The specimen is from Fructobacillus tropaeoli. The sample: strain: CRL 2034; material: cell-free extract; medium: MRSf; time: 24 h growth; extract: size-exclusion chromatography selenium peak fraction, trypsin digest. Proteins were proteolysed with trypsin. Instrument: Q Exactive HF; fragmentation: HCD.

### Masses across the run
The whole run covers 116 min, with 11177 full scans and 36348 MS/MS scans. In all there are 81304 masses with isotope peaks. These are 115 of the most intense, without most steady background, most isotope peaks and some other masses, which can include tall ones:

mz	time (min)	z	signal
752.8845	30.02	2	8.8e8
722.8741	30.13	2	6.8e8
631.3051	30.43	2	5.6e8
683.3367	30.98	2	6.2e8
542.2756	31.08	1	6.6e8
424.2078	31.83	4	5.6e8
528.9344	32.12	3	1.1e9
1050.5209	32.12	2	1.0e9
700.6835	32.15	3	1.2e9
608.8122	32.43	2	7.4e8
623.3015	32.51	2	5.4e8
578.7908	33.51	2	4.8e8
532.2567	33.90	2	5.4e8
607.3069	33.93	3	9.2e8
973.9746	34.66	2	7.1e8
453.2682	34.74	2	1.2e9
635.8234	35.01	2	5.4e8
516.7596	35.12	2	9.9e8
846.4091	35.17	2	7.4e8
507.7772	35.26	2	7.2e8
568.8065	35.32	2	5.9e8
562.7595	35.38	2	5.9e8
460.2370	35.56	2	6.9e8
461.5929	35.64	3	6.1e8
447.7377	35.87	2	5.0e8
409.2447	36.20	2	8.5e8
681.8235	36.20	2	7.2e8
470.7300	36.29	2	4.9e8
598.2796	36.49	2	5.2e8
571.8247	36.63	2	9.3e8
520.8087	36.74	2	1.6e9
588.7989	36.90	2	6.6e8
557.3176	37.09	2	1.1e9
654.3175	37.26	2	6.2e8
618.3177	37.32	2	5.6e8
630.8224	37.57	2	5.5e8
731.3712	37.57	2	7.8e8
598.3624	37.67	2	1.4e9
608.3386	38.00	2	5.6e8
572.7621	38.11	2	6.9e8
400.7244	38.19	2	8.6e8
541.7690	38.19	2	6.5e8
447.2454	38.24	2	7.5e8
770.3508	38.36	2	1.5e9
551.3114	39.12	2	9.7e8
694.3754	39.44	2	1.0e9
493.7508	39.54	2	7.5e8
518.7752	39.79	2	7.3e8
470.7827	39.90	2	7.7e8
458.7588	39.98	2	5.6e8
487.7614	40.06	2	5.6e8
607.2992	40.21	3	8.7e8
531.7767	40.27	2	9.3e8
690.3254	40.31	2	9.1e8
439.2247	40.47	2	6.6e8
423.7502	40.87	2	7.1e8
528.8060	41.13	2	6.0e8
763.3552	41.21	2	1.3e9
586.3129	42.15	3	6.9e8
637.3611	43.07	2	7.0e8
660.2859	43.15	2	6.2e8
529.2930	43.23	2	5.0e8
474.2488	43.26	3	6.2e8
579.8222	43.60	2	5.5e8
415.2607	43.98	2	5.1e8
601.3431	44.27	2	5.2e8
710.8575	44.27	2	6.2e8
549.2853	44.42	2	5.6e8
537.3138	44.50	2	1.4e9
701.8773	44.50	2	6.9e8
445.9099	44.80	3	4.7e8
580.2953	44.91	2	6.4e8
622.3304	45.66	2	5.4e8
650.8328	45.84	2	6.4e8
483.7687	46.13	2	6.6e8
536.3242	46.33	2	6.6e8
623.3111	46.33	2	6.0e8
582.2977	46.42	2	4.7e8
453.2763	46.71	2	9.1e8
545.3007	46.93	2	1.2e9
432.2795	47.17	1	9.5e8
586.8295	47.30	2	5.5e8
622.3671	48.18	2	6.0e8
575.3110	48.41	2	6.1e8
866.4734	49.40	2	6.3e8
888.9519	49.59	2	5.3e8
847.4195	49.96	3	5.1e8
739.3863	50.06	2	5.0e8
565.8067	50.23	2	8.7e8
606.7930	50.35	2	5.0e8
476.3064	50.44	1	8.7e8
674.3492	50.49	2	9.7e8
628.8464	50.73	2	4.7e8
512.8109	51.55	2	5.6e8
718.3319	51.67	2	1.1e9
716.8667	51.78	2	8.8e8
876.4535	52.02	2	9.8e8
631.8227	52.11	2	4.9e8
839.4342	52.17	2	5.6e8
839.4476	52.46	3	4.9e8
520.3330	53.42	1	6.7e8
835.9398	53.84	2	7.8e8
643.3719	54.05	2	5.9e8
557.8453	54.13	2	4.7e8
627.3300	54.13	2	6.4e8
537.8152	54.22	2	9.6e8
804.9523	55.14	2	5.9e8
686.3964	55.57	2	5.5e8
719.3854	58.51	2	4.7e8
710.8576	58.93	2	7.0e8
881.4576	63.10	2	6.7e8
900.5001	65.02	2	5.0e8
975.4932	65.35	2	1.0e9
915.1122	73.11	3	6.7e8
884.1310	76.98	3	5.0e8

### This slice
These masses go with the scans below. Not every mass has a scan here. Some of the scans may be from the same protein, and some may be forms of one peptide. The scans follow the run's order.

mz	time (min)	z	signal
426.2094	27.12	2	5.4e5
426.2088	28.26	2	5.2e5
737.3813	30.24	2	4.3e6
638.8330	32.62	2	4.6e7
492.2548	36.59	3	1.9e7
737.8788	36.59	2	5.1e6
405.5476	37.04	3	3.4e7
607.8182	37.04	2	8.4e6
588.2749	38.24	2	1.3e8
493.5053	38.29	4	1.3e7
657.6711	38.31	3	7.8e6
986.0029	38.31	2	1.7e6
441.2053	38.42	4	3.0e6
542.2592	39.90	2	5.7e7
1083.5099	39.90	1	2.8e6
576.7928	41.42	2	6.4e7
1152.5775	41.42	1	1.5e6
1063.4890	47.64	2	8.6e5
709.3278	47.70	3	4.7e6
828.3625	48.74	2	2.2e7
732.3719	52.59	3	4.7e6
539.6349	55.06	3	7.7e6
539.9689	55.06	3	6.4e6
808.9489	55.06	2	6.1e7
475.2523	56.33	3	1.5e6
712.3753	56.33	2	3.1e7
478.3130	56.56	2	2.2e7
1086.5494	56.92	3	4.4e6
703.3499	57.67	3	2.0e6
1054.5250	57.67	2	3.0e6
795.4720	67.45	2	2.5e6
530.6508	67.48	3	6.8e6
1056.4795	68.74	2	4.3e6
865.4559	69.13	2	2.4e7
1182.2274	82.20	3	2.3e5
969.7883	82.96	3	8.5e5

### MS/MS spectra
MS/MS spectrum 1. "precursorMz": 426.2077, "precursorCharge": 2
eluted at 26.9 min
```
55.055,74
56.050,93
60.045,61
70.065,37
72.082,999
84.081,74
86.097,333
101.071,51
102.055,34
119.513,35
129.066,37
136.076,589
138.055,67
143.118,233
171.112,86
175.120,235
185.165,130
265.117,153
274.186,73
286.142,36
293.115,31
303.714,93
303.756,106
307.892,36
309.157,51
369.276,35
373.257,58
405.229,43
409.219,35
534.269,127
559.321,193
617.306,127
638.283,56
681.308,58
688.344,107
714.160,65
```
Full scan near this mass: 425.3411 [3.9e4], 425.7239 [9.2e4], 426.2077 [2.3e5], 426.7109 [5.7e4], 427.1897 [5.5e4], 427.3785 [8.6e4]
Peak labels: y1 +R at 175.120; y2 +V at 274.186; y3 +M at 405.229; y4 +E at 534.269; y5 +M(ox) at 681.308; b2 +VA at 171.112; y5-CH4SO at 617.306; y6-CH4SO at 688.344; a2 at 143.118; imm V at 72.082; imm E at 102.055
Matches: {"VAM(ox)EMVR": "99%"}
From: DNA gyrase subunit A (gyrA, A0A3F3H0R1)

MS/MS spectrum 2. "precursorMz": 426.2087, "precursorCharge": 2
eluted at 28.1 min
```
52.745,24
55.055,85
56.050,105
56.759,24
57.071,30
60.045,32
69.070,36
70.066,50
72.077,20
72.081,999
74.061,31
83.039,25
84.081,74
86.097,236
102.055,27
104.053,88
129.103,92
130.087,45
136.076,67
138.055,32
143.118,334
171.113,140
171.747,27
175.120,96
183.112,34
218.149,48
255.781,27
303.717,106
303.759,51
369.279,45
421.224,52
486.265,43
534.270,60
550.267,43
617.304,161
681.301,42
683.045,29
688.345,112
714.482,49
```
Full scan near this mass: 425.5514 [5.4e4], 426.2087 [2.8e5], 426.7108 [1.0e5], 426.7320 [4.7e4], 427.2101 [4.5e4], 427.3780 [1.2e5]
The same precursor as scan 1. A modification may sit on another residue here, which would move the fragments between the two sites. Recurring here: scan 1's b2, y1 and y5.
Peak labels: y1 +R at 175.120; y3 +M(ox)V at 421.224; y4 +E at 550.267; y5 +M at 681.301; b2 +VA at 171.113; y4-CH4SO at 486.265; y6-CH4SO at 688.345; a2 at 143.118; imm V at 72.081; imm E at 102.055; imm M at 104.053
Matches: {"VAMEM(ox)VR": "95%"}
From: DNA gyrase subunit A (gyrA, A0A3F3H0R1)

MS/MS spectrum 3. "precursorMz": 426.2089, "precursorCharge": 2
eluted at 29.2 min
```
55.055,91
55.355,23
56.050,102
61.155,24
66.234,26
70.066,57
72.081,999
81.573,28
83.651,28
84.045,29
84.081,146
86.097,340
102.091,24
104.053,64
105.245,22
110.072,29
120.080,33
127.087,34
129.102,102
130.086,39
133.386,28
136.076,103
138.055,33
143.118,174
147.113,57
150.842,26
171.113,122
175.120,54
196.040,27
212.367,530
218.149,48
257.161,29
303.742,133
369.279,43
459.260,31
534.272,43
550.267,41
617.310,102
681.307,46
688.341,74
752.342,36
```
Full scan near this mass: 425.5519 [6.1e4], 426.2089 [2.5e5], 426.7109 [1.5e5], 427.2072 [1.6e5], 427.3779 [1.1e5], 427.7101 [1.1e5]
The same precursor as scan 2. Recurring here: that scan's b2, y1, y4 and y5.
Peak labels: y1 +R at 175.120; y4 +EM(ox)V at 550.267; y5 +M at 681.307; y6 +A at 752.342; b2 +VA at 171.113; y2-NH3 at 257.161; y5-CH4SO at 617.310; y6-CH4SO at 688.341; a2 at 143.118; imm V at 72.081; imm E-H2O at 84.045; imm M at 104.053
Matches: {"VAMEM(ox)VR": "60%", "VAM(ox)EMVR": "35%"}
The doubt is over which residue is modified.
From: DNA gyrase subunit A (gyrA, A0A3F3H0R1)

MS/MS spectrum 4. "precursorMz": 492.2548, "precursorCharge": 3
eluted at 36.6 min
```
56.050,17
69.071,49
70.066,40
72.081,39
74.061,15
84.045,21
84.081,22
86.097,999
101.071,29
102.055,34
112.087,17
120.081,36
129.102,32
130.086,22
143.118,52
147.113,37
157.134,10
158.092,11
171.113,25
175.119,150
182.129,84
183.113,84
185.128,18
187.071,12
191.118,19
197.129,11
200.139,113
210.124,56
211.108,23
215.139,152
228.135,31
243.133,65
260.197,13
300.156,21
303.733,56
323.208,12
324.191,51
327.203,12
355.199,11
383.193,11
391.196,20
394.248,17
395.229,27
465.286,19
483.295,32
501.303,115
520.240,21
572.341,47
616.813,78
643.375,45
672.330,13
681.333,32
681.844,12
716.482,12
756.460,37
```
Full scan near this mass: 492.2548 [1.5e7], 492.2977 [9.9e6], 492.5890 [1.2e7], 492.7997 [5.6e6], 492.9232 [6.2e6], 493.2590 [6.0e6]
Peak labels: y1 +R at 175.119; y3 +TD at 391.196; y4 +E at 520.240; y11²⁺ at 616.813; y12²⁺ +E at 681.333; b2 +IE at 243.133; b3 +G at 300.156; y1-NH3 at 158.092; y12-H2O²⁺ at 672.330; b4-H2O at 395.229; a2 at 215.139; int GI-CO at 143.118; int GI at 171.113; int EG at 187.071; imm T at 74.061; imm E-H2O at 84.045; imm L/I at 86.097; imm E at 102.055; imm R-NH3 at 112.087
Matches: {"IEGITGIRDETDR": "99%"}
From: DNA gyrase subunit A (gyrA, A0A3F3H0R1)

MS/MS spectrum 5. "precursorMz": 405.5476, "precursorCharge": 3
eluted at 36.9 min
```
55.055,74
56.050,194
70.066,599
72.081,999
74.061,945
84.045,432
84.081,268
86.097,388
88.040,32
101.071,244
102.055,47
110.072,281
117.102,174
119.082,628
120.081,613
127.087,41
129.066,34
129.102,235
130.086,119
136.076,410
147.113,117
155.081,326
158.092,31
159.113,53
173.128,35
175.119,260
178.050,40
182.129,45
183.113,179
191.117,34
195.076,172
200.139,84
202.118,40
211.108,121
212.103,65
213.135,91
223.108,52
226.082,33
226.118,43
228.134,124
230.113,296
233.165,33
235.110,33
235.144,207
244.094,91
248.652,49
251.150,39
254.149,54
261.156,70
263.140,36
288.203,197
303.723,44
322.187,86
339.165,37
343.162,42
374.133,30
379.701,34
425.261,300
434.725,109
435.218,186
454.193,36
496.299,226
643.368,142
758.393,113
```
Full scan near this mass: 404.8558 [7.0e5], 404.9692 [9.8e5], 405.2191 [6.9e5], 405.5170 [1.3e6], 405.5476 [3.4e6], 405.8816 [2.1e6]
Peak labels: y1 +R at 175.119; y2 +I at 288.203; y3 +H at 425.261; y3²⁺ at 213.135; y4 +A at 496.299; y4²⁺ at 248.652; y5 +F at 643.368; y5²⁺ at 322.187; y6 +D at 758.393; y6²⁺ at 379.701; b2 +TQ at 230.113; y1-NH3 at 158.092; y7-H2O²⁺ at 434.725; y7-NH3²⁺ at 435.218; b2-H2O at 212.103; a1 at 74.061; a2 at 202.118; int QV-CO at 200.139; int QV at 228.134; int QD at 244.094; int HI at 251.150; int VQD at 343.162; imm V at 72.081; imm Q-NH3 at 84.045; imm L/I at 86.097; imm D at 88.040; imm Q at 101.071; imm H at 110.072; imm F at 120.081
Matches: {"TQVQDFAHIR": "99%"}
From: DNA gyrase subunit A (gyrA, A0A3F3H0R1)

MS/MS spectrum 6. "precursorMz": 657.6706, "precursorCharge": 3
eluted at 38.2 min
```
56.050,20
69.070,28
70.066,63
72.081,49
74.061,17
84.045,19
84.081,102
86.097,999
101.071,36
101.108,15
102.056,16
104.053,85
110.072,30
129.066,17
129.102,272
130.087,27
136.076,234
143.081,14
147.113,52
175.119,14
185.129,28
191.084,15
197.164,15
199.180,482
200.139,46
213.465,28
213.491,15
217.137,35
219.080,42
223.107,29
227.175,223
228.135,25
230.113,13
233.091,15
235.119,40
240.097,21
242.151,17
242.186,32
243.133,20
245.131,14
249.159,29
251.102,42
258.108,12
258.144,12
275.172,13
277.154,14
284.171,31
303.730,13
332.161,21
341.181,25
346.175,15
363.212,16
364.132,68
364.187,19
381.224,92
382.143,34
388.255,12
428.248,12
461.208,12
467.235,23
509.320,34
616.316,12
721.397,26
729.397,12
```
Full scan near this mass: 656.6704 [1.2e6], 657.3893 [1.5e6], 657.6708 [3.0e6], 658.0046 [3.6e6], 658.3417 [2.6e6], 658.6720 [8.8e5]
Peak labels: y1 +K at 147.113; y1²⁺ at 74.061; y2 +H at 284.171; y3 +P at 381.224; y4 +K at 509.320; b2 +IL at 227.175; b6 at 721.397; y1-H2O at 129.102; y1-NH3 at 130.087; y3-H2O at 363.212; a2 at 199.180; int SM-CO at 191.084; int MI-CO at 217.137; int SM at 219.080; int YS-CO at 223.107; int EQ-CO at 230.113; int YS-H2O at 233.091; int PH at 235.119; int EQ-H2O at 240.097; int IE at 243.133; int MI at 245.131; int LY-CO at 249.159; int YS at 251.102; int EQ at 258.108; int LY at 277.154; int SMI at 332.161; int PDK at 341.181; int LYS-H2O at 346.175; int YSM-H2O at 364.132; int LYS at 364.187; int YSM at 382.143; int SMIE at 461.208; imm P at 70.066; imm E-H2O at 84.045; imm K-NH3 at 84.081; imm L/I at 86.097; imm Q at 101.071; imm K at 101.108; imm E at 102.056; imm M at 104.053; imm H at 110.072; imm Y at 136.076
Matches: {"ILYSMIEQGNTPDKPHK": "90%"}
From: DNA gyrase subunit A (gyrA, A0A3F3H0R1)

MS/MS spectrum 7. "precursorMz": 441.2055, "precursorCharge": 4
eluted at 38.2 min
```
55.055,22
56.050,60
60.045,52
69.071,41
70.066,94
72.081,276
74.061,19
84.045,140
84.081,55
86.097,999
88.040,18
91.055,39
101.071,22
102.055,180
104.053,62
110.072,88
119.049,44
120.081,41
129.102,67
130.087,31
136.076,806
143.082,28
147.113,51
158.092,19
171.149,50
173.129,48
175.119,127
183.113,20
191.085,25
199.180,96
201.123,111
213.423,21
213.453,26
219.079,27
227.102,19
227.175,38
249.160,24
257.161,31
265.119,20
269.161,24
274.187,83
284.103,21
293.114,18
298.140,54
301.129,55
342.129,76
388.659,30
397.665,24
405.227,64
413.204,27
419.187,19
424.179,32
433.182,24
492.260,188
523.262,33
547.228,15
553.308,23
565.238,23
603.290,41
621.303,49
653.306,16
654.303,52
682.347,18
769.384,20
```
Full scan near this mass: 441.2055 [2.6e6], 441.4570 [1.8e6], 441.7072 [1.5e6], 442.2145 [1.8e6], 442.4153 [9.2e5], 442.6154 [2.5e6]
Peak labels: y1 +R at 175.119; y2 +V at 274.187; y3 +M at 405.227; y4 +S at 492.260; y5 +E at 621.303; b2 +YH at 301.129; b7²⁺ at 397.665; b8²⁺ +A at 433.182; y1-NH3 at 158.092; y2-NH3 at 257.161; y5-H2O at 603.290; b7-H2O²⁺ at 388.659; b8-H2O²⁺ at 424.179; int SM-CO at 191.085; int SM at 219.079; int YE-CO at 265.119; int YE at 293.114; int PHGDSA at 565.238; imm S at 60.045; imm P at 70.066; imm V at 72.081; imm E-H2O at 84.045; imm L/I at 86.097; imm D at 88.040; imm E at 102.055; imm M at 104.053; imm H at 110.072; imm Y at 136.076
Matches: {"YHPHGDSAIYESMVR": "99%"}
From: DNA gyrase subunit A (gyrA, A0A3F3H0R1)

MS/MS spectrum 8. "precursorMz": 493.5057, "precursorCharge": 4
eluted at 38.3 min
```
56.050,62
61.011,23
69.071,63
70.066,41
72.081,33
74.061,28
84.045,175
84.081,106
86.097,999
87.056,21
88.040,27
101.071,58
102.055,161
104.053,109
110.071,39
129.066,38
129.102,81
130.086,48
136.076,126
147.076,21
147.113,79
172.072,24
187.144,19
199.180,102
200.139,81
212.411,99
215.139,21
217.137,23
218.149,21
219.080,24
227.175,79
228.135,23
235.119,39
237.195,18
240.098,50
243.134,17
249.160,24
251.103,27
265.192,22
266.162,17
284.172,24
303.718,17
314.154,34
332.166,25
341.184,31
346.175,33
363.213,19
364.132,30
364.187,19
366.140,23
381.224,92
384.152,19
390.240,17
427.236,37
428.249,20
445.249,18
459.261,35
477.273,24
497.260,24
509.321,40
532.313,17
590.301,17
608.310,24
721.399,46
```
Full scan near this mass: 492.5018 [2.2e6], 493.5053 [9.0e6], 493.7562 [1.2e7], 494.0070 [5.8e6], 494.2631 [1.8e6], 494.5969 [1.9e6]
Same neutral mass as scan 6, at another charge and at about the same time. Recurring here: that scan's b2, b6, y1, y1²⁺, y2, y3 and y4.
Peak labels: y1 +K at 147.113; y1²⁺ at 74.061; y2 +H at 284.172; y3 +P at 381.224; y4 +K at 509.321; y9²⁺ at 497.260; b2 +IL at 227.175; b3 +Y at 390.240; b4 +S at 477.273; b5 +M at 608.310; b6 +I at 721.399; y1-H2O at 129.102; y1-NH3 at 130.086; y2-H2O at 266.162; y3-H2O at 363.213; b4-H2O at 459.261; b5-H2O at 590.301; a2 at 199.180; int GN at 172.072; int IE-CO at 215.139; int SM at 219.080; int PH at 235.119; int IE at 243.134; int YS at 251.103; int SMI-H2O at 314.154; int SMI at 332.166; int PDK at 341.184; int LYS-H2O at 346.175; int LYS at 364.187; imm P at 70.066; imm E-H2O at 84.045; imm K-NH3 at 84.081; imm L/I at 86.097; imm N at 87.056; imm D at 88.040; imm Q at 101.071; imm E at 102.055; imm M at 104.053; imm H at 110.071; imm Y at 136.076
Matches: {"ILYSMIEQGNTPDKPHK": "99%"}
From: DNA gyrase subunit A (gyrA, A0A3F3H0R1)

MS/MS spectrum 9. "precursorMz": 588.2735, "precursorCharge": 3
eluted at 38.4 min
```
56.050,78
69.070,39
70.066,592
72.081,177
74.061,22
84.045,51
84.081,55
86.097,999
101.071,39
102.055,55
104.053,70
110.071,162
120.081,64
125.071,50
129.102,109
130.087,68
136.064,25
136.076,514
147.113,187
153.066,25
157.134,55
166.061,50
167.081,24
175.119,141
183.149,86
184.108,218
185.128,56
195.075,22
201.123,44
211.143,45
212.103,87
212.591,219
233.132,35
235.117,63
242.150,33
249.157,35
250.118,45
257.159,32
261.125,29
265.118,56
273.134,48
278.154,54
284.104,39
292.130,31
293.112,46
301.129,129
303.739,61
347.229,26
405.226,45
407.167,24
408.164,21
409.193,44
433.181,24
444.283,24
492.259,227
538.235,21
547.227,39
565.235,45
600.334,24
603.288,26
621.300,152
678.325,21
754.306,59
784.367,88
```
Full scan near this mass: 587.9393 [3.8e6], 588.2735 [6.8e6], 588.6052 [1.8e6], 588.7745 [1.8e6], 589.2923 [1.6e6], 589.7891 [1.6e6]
Peak labels: y1 +R at 175.119; y3 +MV at 405.226; y4 +S at 492.259; y5 +E at 621.300; y6 +Y at 784.367; b2 +YH at 301.129; b8²⁺ at 433.181; y2-NH3 at 257.159; y5-H2O at 603.288; a2 at 273.134; int AI-CO at 157.134; int AI at 185.128; int HP at 235.117; int YE-CO at 265.118; int YE at 293.112; int PHGD at 407.167; int PHGDSA at 565.235; imm P at 70.066; imm V at 72.081; imm E-H2O at 84.045; imm L/I at 86.097; imm E at 102.055; imm M at 104.053; imm H at 110.071; imm Y at 136.076
Matches: {"YHPHGDSAIYESMVR isolated at M+1": "99%"}
From: DNA gyrase subunit A (gyrA, A0A3F3H0R1)

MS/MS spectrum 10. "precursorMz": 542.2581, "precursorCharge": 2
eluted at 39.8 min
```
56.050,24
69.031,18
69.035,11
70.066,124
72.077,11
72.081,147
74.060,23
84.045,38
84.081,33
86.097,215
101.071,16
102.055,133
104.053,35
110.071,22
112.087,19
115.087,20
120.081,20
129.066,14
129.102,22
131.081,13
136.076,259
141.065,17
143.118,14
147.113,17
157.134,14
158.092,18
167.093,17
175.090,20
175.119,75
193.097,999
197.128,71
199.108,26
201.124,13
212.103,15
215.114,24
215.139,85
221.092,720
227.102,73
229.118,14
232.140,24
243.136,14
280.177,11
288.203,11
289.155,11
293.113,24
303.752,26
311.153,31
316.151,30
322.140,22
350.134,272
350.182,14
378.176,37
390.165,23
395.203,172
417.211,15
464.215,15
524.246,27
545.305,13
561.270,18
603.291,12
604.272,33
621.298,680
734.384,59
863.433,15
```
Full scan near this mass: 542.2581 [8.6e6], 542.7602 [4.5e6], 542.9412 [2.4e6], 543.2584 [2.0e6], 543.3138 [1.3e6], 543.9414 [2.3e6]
Peak labels: y1 +R at 175.119; y2 +G at 232.140; y3 +Y at 395.203; y4 +E at 524.246; y5 +P at 621.298; y5²⁺ at 311.153; y6 +I at 734.384; y7 +E at 863.433; b2 +GY at 221.092; b3 +E at 350.134; y1-NH3 at 158.092; y2-NH3 at 215.114; y3-NH3 at 378.176; y5-H2O at 603.291; y5-NH3 at 604.272; a2 at 193.097; a3 at 322.140; int PE-CO at 199.108; int EI-CO at 215.139; int PE at 227.102; int EI at 243.136; int YE at 293.113; int PEY at 390.165; imm P at 70.066; imm E-H2O at 84.045; imm L/I at 86.097; imm E at 102.055; imm R-NH3 at 112.087; imm Y at 136.076
Matches: {"GYEIPEYGR": "99%"}
From: DNA gyrase subunit A (gyrA, A0A3F3H0R1)

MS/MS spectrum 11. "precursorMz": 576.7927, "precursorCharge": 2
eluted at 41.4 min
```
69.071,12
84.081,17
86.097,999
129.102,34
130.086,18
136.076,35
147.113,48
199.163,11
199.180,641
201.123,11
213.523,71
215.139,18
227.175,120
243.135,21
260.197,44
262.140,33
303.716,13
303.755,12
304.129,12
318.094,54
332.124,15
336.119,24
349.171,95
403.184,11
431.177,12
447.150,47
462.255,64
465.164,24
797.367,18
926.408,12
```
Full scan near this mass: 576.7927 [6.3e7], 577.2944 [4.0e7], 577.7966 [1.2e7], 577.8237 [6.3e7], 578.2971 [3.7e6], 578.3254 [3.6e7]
Peak labels: y1 +K at 147.113; y2 +D at 262.140; y3 +S at 349.171; y4 +L at 462.255; y7 +GYD at 797.367; y8 +E at 926.408; b2 +LI at 227.175; y1-H2O at 129.102; y1-NH3 at 130.086; a2 at 199.180; int LS at 201.123; int IE-CO at 215.139; int IE at 243.135; int GYD at 336.119; int DLSD at 431.177; int EGYD at 465.164; imm K-NH3 at 84.081; imm L/I at 86.097; imm Y at 136.076
Matches: {"LIEGYDLSDK": "99%"}
From: DNA gyrase subunit A (gyrA, A0A3F3H0R1)

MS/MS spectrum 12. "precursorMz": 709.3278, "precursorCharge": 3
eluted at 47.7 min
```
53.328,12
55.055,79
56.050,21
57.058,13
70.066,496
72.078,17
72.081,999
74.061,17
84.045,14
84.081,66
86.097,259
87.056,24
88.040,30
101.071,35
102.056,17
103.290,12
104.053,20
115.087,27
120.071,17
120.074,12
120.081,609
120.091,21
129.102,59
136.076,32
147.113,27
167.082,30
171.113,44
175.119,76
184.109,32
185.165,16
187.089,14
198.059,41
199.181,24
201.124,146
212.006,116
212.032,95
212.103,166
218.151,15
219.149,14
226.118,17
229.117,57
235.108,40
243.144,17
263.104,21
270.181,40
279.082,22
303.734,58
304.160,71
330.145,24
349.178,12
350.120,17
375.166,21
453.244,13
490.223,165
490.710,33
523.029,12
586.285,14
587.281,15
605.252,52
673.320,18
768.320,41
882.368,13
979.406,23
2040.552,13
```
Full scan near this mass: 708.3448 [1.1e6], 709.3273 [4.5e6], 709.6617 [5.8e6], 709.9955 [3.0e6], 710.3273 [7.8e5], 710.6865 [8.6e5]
Peak labels: y1 +R at 175.119; y2 +E at 304.160; y4 +GE at 490.223; y5 +D at 605.252; y6 +Y at 768.320; y7 +N at 882.368; y8 +P at 979.406; b2 +DL at 229.117; b5 +NKD at 586.285; b4-H2O at 453.244; a1 at 88.040; a2 at 201.124; int PN-CO at 184.109; int PN at 212.103; int DF-CO at 235.108; int NK at 243.144; int DF at 263.104; int PNY at 375.166; imm P at 70.066; imm V at 72.081; imm T at 74.061; imm E-H2O at 84.045; imm K-NH3 at 84.081; imm L/I at 86.097; imm N at 87.056; imm E at 102.056; imm F at 120.081; imm Y at 136.076
Matches: {"DLNKDTVDFVPNYDGEER": "99%"}
From: DNA gyrase subunit A (gyrA, A0A3F3H0R1)

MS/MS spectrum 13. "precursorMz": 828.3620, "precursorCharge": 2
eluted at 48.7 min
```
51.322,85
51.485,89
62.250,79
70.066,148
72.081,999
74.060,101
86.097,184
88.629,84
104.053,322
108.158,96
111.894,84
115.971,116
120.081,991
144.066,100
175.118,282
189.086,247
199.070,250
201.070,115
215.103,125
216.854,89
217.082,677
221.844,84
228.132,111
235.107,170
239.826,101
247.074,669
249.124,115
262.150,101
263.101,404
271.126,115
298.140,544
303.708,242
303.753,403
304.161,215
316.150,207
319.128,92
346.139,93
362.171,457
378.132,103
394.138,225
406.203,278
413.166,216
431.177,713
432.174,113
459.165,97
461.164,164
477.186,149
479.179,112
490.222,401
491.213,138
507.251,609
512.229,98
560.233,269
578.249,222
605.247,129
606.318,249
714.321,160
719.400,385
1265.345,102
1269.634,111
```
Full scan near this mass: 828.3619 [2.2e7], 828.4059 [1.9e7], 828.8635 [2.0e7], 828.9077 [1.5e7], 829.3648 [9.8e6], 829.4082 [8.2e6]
Compared with scan 12, this peptide measures about 470.25 Da lighter. The peaks in common include that scan's y1, y2, y4 and y5.
Peak labels: y1 +R at 175.118; y2 +E at 304.161; y4 +GE at 490.222; y5 +D at 605.247; b2 +DT at 217.082; b3 +V at 316.150; b4 +D at 431.177; b5 +F at 578.249; b2-H2O at 199.070; b3-H2O at 298.140; b4-H2O at 413.166; b5-H2O at 560.233; a2 at 189.086; int VD at 215.103; int DF-CO at 235.107; int DF at 263.101; int VDF at 362.171; imm P at 70.066; imm V at 72.081; imm T at 74.060; imm F at 120.081
Matches: {"DTVDFVPNYDGEER": "99%"}
From: DNA gyrase subunit A (gyrA, A0A3F3H0R1)
Likely interfering peptide: MDFTNQTVLVTGSSR, charge 2, m/z 828.40; its peaks: b2 at 247.074; y2 at 262.150; y4 at 406.203; y5 at 507.251; y6 at 606.318; y7 at 719.400

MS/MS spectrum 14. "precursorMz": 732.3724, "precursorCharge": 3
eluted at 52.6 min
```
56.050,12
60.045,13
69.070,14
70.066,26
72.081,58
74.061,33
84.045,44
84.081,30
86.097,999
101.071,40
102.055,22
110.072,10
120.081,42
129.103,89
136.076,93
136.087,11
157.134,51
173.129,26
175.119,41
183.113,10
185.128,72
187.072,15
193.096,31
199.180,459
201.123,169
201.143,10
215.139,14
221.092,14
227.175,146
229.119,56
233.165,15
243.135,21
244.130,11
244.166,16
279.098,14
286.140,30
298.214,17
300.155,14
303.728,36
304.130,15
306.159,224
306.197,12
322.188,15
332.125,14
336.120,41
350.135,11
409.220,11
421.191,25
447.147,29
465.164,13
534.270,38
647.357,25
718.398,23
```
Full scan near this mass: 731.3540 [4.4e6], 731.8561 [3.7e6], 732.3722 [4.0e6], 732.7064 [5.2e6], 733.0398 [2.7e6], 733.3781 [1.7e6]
Peak labels: y1 +R at 175.119; y2 +M at 306.159; y3 +D at 421.191; y4 +L at 534.270; y5 +I at 647.357; y6 +A at 718.398; b2 +LI at 227.175; a2 at 199.180; int AI-CO at 157.134; int LS-CO at 173.129; int LS-H2O at 183.113; int AI at 185.128; int EG at 187.072; int GY-CO at 193.096; int LS at 201.123; int IE-CO at 215.139; int GY at 221.092; int DL at 229.119; int IE at 243.135; int DK at 244.130; int YD at 279.098; int AIL at 298.214; int IEG at 300.155; int EGY-H2O at 332.125; int GYD at 336.120; int EGY at 350.135; int EGYD at 465.164; imm S at 60.045; imm E-H2O at 84.045; imm K-NH3 at 84.081; imm L/I at 86.097; imm Q at 101.071; imm E at 102.055; imm Y at 136.076
Matches: {"LIEGYDLSDKQSQAILDMR": "90%"}
From: DNA gyrase subunit A (gyrA, A0A3F3H0R1)

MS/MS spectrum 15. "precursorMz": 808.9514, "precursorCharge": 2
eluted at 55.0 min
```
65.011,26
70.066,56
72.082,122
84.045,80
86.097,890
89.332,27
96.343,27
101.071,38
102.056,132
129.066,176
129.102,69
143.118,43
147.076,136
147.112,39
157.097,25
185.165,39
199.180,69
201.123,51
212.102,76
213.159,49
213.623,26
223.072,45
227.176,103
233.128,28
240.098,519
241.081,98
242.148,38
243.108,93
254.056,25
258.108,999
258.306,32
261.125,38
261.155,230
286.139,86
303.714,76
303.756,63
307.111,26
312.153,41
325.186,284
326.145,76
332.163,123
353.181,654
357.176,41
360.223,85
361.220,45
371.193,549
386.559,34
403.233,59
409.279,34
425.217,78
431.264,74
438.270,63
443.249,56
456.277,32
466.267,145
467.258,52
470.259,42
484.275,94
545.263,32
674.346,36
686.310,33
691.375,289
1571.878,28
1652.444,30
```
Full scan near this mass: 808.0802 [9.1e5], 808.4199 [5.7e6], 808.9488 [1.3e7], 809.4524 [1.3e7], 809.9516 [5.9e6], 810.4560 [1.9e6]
Peak labels: y1 +K at 147.112; y2 +N at 261.155; y3 +V at 360.223; y4 +A at 431.264; y6 +PY at 691.375; y8²⁺ +EL at 467.258; b2 +EQ at 258.108; b3 +I at 371.193; b4 +I at 484.275; y1-H2O at 129.102; y6-NH3 at 674.346; b2-H2O at 240.098; b2-NH3 at 241.081; b3-H2O at 353.181; b4-H2O at 466.267; a1 at 102.056; a4 at 456.277; int IV-CO at 185.165; int II-CO at 199.180; int VT at 201.123; int IV at 213.159; int II at 227.176; int PY-CO at 233.128; int QI at 242.148; int PY at 261.125; int IVTE at 443.249; imm P at 70.066; imm V at 72.082; imm E-H2O at 84.045; imm L/I at 86.097; imm Q at 101.071
Matches: {"EQIIVTELPYAVNK": "99%"}
From: DNA gyrase subunit A (gyrA, A0A3F3H0R1)

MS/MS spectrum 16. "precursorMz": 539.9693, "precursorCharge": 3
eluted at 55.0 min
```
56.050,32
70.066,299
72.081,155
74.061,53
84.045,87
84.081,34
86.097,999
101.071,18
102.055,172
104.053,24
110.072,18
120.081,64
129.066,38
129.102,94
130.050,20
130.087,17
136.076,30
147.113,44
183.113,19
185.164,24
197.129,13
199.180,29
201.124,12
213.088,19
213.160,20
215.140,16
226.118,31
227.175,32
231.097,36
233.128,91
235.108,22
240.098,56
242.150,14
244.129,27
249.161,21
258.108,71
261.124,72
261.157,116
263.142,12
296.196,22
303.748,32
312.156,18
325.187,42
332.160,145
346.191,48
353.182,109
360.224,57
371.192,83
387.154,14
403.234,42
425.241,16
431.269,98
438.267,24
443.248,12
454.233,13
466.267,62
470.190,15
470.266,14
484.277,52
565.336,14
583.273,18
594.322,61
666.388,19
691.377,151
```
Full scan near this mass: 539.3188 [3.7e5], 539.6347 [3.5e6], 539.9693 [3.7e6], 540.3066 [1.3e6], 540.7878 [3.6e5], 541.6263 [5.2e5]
Peak labels: y1 +K at 147.113; y1²⁺ at 74.061; y2 +N at 261.157; y3 +V at 360.224; y5 +YA at 594.322; y6 +P at 691.377; y6²⁺ at 346.191; b2 +EQ at 258.108; b3 +I at 371.192; b4 +I at 484.277; y1-H2O at 129.102; y1-NH3 at 130.087; y2-NH3 at 244.129; b2-H2O at 240.098; b3-H2O at 353.182; b4-H2O at 466.267; b5-H2O at 565.336; b6-H2O at 666.388; a1 at 102.055; int VT-H2O at 183.113; int IV-CO at 185.164; int II-CO at 199.180; int VT at 201.124; int TE-H2O at 213.088; int IV at 213.160; int II at 227.175; int TE at 231.097; int PY-CO at 233.128; int YA at 235.108; int QI at 242.150; int PY at 261.124; int PYA at 332.160; int IVTE at 443.248; imm P at 70.066; imm V at 72.081; imm E-H2O at 84.045; imm K-NH3 at 84.081; imm L/I at 86.097; imm Q at 101.071; imm Y at 136.076
Matches: {"EQIIVTELPYAVNK isolated at M+1": "99%"}
From: DNA gyrase subunit A (gyrA, A0A3F3H0R1)

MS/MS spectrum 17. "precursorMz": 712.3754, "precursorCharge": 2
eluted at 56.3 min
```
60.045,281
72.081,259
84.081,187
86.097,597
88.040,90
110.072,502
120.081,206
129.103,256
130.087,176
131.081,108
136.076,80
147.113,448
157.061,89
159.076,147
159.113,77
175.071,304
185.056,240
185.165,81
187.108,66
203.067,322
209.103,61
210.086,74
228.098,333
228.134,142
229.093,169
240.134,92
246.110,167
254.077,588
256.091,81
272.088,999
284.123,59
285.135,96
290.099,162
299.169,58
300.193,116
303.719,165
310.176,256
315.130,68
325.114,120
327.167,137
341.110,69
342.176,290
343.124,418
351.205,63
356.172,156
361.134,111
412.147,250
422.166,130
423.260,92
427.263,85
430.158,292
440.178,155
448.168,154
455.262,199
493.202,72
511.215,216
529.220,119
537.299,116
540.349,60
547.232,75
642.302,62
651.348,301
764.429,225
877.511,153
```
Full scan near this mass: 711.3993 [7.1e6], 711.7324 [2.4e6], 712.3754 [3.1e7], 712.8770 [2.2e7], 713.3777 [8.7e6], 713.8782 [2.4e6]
Peak labels: y1 +K at 147.113; y2 +Y at 310.176; y3 +L at 423.260; y4 +N at 537.299; y5 +N at 651.348; y6 +L at 764.429; y7 +I at 877.511; b2 +DS at 203.067; b3 +S at 290.099; b4 +A at 361.134; b5 +S at 448.168; b6 +V at 547.232; y1-H2O at 129.103; y1-NH3 at 130.087; b2-H2O at 185.056; b3-H2O at 272.088; b4-H2O at 343.124; b5-H2O at 430.158; b6-H2O at 529.220; b7-H2O at 642.302; a1 at 88.040; a2 at 175.071; int SA-CO at 131.081; int SA at 159.076; int SV-CO at 159.113; int SV at 187.108; int SSA-H2O at 228.098; int LN at 228.134; int NN at 229.093; int SSA at 246.110; int SVI at 300.193; int LNN at 342.176; int ILNN at 455.262; imm S at 60.045; imm V at 72.081; imm K-NH3 at 84.081; imm L/I at 86.097; imm Y at 136.076
Matches: {"DSSASVILNNLYK": "99%"}
From: DNA gyrase subunit A (gyrA, A0A3F3H0R1)

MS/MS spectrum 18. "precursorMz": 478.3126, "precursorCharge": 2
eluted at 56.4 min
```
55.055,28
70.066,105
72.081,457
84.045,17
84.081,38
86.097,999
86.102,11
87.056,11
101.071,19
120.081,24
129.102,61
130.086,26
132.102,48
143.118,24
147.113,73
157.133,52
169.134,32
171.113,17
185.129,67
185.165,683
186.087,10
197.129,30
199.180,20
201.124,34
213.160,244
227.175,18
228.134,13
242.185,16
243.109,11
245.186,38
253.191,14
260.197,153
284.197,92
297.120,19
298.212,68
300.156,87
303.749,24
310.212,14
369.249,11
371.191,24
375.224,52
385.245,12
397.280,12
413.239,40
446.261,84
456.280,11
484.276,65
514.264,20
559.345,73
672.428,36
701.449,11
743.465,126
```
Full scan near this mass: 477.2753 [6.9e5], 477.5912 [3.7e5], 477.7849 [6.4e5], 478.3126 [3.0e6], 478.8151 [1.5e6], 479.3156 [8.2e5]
Peak labels: y1 +K at 147.113; y2 +L at 260.197; y3 +D at 375.224; y4 +A at 446.261; y5 +I at 559.345; y6 +L at 672.428; y7 +A at 743.465; b2 +LV at 213.160; b3 +A at 284.197; b4 +L at 397.280; y1-H2O at 129.102; y1-NH3 at 130.086; y2-H2O at 242.185; a2 at 185.165; int VA-CO at 143.118; int AL-CO at 157.133; int VA at 171.113; int AL at 185.129; int LI-CO at 199.180; int LI at 227.175; int ALI at 298.212; int IAD at 300.156; int ALIA at 369.249; int LIAD at 413.239; imm V at 72.081; imm K-NH3 at 84.081; imm L/I at 86.097
Matches: {"LVALIADLK": "99%"}
From: DNA gyrase subunit A (gyrA, A0A3F3H0R1)

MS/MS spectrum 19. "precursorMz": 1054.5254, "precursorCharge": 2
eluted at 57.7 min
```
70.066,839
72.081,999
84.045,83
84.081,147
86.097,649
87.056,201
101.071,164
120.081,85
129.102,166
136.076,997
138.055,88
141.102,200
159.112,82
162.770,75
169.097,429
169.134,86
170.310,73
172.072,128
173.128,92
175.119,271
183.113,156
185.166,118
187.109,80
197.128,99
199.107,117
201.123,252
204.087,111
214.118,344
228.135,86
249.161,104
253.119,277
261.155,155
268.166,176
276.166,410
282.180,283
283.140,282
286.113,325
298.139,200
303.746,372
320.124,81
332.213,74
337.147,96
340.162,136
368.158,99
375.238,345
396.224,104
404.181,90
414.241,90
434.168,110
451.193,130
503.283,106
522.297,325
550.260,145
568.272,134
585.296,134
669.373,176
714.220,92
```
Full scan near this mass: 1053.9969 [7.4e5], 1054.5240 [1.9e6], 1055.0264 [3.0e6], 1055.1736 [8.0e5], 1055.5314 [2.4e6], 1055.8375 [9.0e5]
Peak labels: y1 +R at 175.119; y2 +T at 276.166; y3 +V at 375.238; y4 +F at 522.297; y5 +F at 669.373; b2 +LS at 201.123; b4 +VN at 414.241; b6 +GN at 585.296; b2-H2O at 183.113; b3-H2O at 282.180; b4-H2O at 396.224; b6-NH3 at 568.272; a2 at 173.128; int PA-CO at 141.102; int SV-CO at 159.112; int PA at 169.097; int NG at 172.072; int SV at 187.109; int VN at 214.118; int NL at 228.135; int NPA at 283.140; int NGN at 286.113; int PAE at 298.139; int GNPA at 340.162; imm P at 70.066; imm V at 72.081; imm E-H2O at 84.045; imm L/I at 86.097; imm N at 87.056; imm Q at 101.071; imm F at 120.081
Matches: {"LSVNGNPAESQDNLFFVTR": "90%"}
From: DNA gyrase subunit A (gyrA, A0A3F3H0R1)

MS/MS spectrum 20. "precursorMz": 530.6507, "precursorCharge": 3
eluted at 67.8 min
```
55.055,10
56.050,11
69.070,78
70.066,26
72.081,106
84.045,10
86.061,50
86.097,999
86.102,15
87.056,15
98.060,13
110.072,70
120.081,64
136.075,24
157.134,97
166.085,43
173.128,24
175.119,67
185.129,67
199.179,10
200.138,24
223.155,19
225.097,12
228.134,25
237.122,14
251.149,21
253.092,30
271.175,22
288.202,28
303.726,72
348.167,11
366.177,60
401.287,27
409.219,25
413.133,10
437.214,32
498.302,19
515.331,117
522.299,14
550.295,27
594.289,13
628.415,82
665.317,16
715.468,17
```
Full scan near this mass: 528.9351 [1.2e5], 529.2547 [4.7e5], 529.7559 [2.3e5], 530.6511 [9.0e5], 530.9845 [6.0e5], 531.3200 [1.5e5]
Peak labels: y1 +R at 175.119; y2 +I at 288.202; y3 +I at 401.287; y4 +N at 515.331; y5 +I at 628.415; b2 +IA at 185.129; b5 +LDH at 550.295; y2-NH3 at 271.175; y4-NH3 at 498.302; a2 at 157.134; int IN-CO at 200.138; int HI-CO at 223.155; int DH-CO at 225.097; int IN at 228.134; int HI at 251.149; int DH at 253.092; int LDH at 366.177; int ALDH at 437.214; imm L/I at 86.097; imm N at 87.056; imm H at 110.072
Matches: {"IALDHIDAIINIIR": "99%"}
From: DNA gyrase subunit A (gyrA, A0A3F3H0R1)

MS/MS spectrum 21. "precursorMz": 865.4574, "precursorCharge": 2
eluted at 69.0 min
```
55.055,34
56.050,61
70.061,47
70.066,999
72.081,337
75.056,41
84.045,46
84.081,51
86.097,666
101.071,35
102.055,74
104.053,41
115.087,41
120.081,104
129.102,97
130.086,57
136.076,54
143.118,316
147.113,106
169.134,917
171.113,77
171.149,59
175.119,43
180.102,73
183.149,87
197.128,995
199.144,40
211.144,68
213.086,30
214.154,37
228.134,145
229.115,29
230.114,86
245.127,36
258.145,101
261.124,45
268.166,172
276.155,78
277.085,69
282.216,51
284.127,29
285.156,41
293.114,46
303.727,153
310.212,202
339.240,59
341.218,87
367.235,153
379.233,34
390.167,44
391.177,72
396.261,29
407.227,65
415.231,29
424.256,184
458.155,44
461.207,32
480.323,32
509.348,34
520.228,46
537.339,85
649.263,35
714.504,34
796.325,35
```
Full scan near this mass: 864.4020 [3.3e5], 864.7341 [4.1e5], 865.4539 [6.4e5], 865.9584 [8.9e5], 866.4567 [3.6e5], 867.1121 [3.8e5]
Peak labels: y1 +K at 147.113; y2 +E at 276.155; y3 +D at 391.177; y4 +E at 520.228; y5 +E at 649.263; y6 +F at 796.325; b2 +GI at 171.113; b3 +P at 268.166; b4 +V at 367.235; b5 +I at 480.323; y1-H2O at 129.102; y1-NH3 at 130.086; y2-H2O at 258.145; a2 at 143.118; a4 at 339.240; int PV-CO at 169.134; int IP-CO at 183.149; int PV at 197.128; int IP at 211.144; int IN at 228.134; int IPV at 310.212; int INL at 341.218; int PVIN at 424.256; int PVINL at 537.339; imm P at 70.066; imm V at 72.081; imm E-H2O at 84.045; imm K-NH3 at 84.081; imm L/I at 86.097; imm E at 102.055; imm F at 120.081
Matches: {"GIPVINLLNFEEDEK": "99%"}
From: DNA gyrase subunit A (gyrA, A0A3F3H0R1)

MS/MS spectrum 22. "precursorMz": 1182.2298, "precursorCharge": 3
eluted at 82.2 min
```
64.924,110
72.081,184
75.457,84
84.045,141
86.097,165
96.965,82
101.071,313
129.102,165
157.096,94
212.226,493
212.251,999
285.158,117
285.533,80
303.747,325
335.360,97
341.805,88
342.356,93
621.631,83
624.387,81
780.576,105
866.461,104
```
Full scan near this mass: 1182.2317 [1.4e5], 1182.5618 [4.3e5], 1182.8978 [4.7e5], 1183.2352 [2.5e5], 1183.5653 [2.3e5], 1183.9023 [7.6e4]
Peak labels: nothing assigned
Matches: unidentified

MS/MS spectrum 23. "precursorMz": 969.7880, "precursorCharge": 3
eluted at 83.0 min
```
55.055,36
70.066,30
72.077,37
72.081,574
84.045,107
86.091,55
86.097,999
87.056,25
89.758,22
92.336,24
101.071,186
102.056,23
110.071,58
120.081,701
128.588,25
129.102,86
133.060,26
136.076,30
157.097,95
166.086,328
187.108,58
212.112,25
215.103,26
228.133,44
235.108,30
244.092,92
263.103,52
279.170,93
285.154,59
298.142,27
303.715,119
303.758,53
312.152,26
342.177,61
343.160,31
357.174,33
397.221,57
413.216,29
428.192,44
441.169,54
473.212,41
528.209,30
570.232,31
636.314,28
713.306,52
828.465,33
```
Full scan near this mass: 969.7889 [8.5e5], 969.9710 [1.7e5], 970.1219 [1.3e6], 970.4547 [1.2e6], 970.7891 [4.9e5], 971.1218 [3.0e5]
Peak labels: y1 +F at 166.086; y2 +L at 279.170; b2 +GV at 157.097; b3 +Q at 285.154; b4 +G at 342.177; b5 +M at 473.212; b6-NH3 at 570.232; a2 at 129.102; int VD-CO at 187.108; int VD at 215.103; int VQ at 228.133; int DF-CO at 235.108; int DQ at 244.092; int DF at 263.103; int LND at 343.160; int DQL at 357.174; int STHD at 441.169; imm V at 72.081; imm E-H2O at 84.045; imm L/I at 86.097; imm N at 87.056; imm Q at 101.071; imm E at 102.056; imm H at 110.071; imm F at 120.081
Matches: {"GVQGMNLNDEDFVDQLVNLSTHDSLF": "60%"}
From: DNA gyrase subunit A (gyrA, A0A3F3H0R1), if the peptide is right

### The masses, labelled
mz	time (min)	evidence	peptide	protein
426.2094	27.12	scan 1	VAM(ox)EMVR	gyrA
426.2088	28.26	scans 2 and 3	VAMEM(ox)VR	gyrA
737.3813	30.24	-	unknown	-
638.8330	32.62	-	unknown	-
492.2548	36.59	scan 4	IEGITGIRDETDR	gyrA
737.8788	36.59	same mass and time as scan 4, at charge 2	IEGITGIRDETDR	gyrA
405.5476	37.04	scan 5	TQVQDFAHIR	gyrA
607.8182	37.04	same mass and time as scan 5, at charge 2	TQVQDFAHIR	gyrA
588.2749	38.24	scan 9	YHPHGDSAIYESMVR isolated at M+1	gyrA
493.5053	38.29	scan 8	ILYSMIEQGNTPDKPHK	gyrA
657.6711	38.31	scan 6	ILYSMIEQGNTPDKPHK	gyrA
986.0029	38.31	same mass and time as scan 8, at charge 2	ILYSMIEQGNTPDKPHK	gyrA
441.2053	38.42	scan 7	YHPHGDSAIYESMVR	gyrA
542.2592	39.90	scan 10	GYEIPEYGR	gyrA
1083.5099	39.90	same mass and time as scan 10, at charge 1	GYEIPEYGR	gyrA
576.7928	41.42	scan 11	LIEGYDLSDK	gyrA
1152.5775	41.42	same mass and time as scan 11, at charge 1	LIEGYDLSDK	gyrA
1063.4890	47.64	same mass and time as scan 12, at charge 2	DLNKDTVDFVPNYDGEER	gyrA
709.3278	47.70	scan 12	DLNKDTVDFVPNYDGEER	gyrA
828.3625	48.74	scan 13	DTVDFVPNYDGEER	gyrA
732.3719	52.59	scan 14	LIEGYDLSDKQSQAILDMR	gyrA
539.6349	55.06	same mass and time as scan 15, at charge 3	EQIIVTELPYAVNK	gyrA
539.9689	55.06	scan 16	EQIIVTELPYAVNK isolated at M+1	gyrA
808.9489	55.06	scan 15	EQIIVTELPYAVNK	gyrA
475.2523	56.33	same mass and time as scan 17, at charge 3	DSSASVILNNLYK	gyrA
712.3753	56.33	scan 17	DSSASVILNNLYK	gyrA
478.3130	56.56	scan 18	LVALIADLK	gyrA
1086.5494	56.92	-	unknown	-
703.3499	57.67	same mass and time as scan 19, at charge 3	LSVNGNPAESQDNLFFVTR	gyrA
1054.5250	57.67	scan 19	LSVNGNPAESQDNLFFVTR	gyrA
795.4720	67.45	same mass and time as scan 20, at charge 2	IALDHIDAIINIIR	gyrA
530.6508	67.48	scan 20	IALDHIDAIINIIR	gyrA
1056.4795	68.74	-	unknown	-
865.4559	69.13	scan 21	GIPVINLLNFEEDEK	gyrA
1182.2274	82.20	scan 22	unknown	-
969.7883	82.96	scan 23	GVQGMNLNDEDFVDQLVNLSTHDSLF (uncertain)	gyrA, if the peptide is right

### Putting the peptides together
- Scans 1, 2, 3, 4, 5, 6, 7, 8, 9, 10, 11, 12, 13, 14, 15, 16, 17, 18, 19, 20 and 21: 16 peptides of DNA gyrase subunit A (gyrA, A0A3F3H0R1). These scans cover residues 49-65, 78-92, 131-155, 257-270, 286-298, 310-322, 385-398, 410-428, 447-455, 571-579, 583-597, 602-620 and 627-636 of its 858 residues. Scan 23 may belong here too.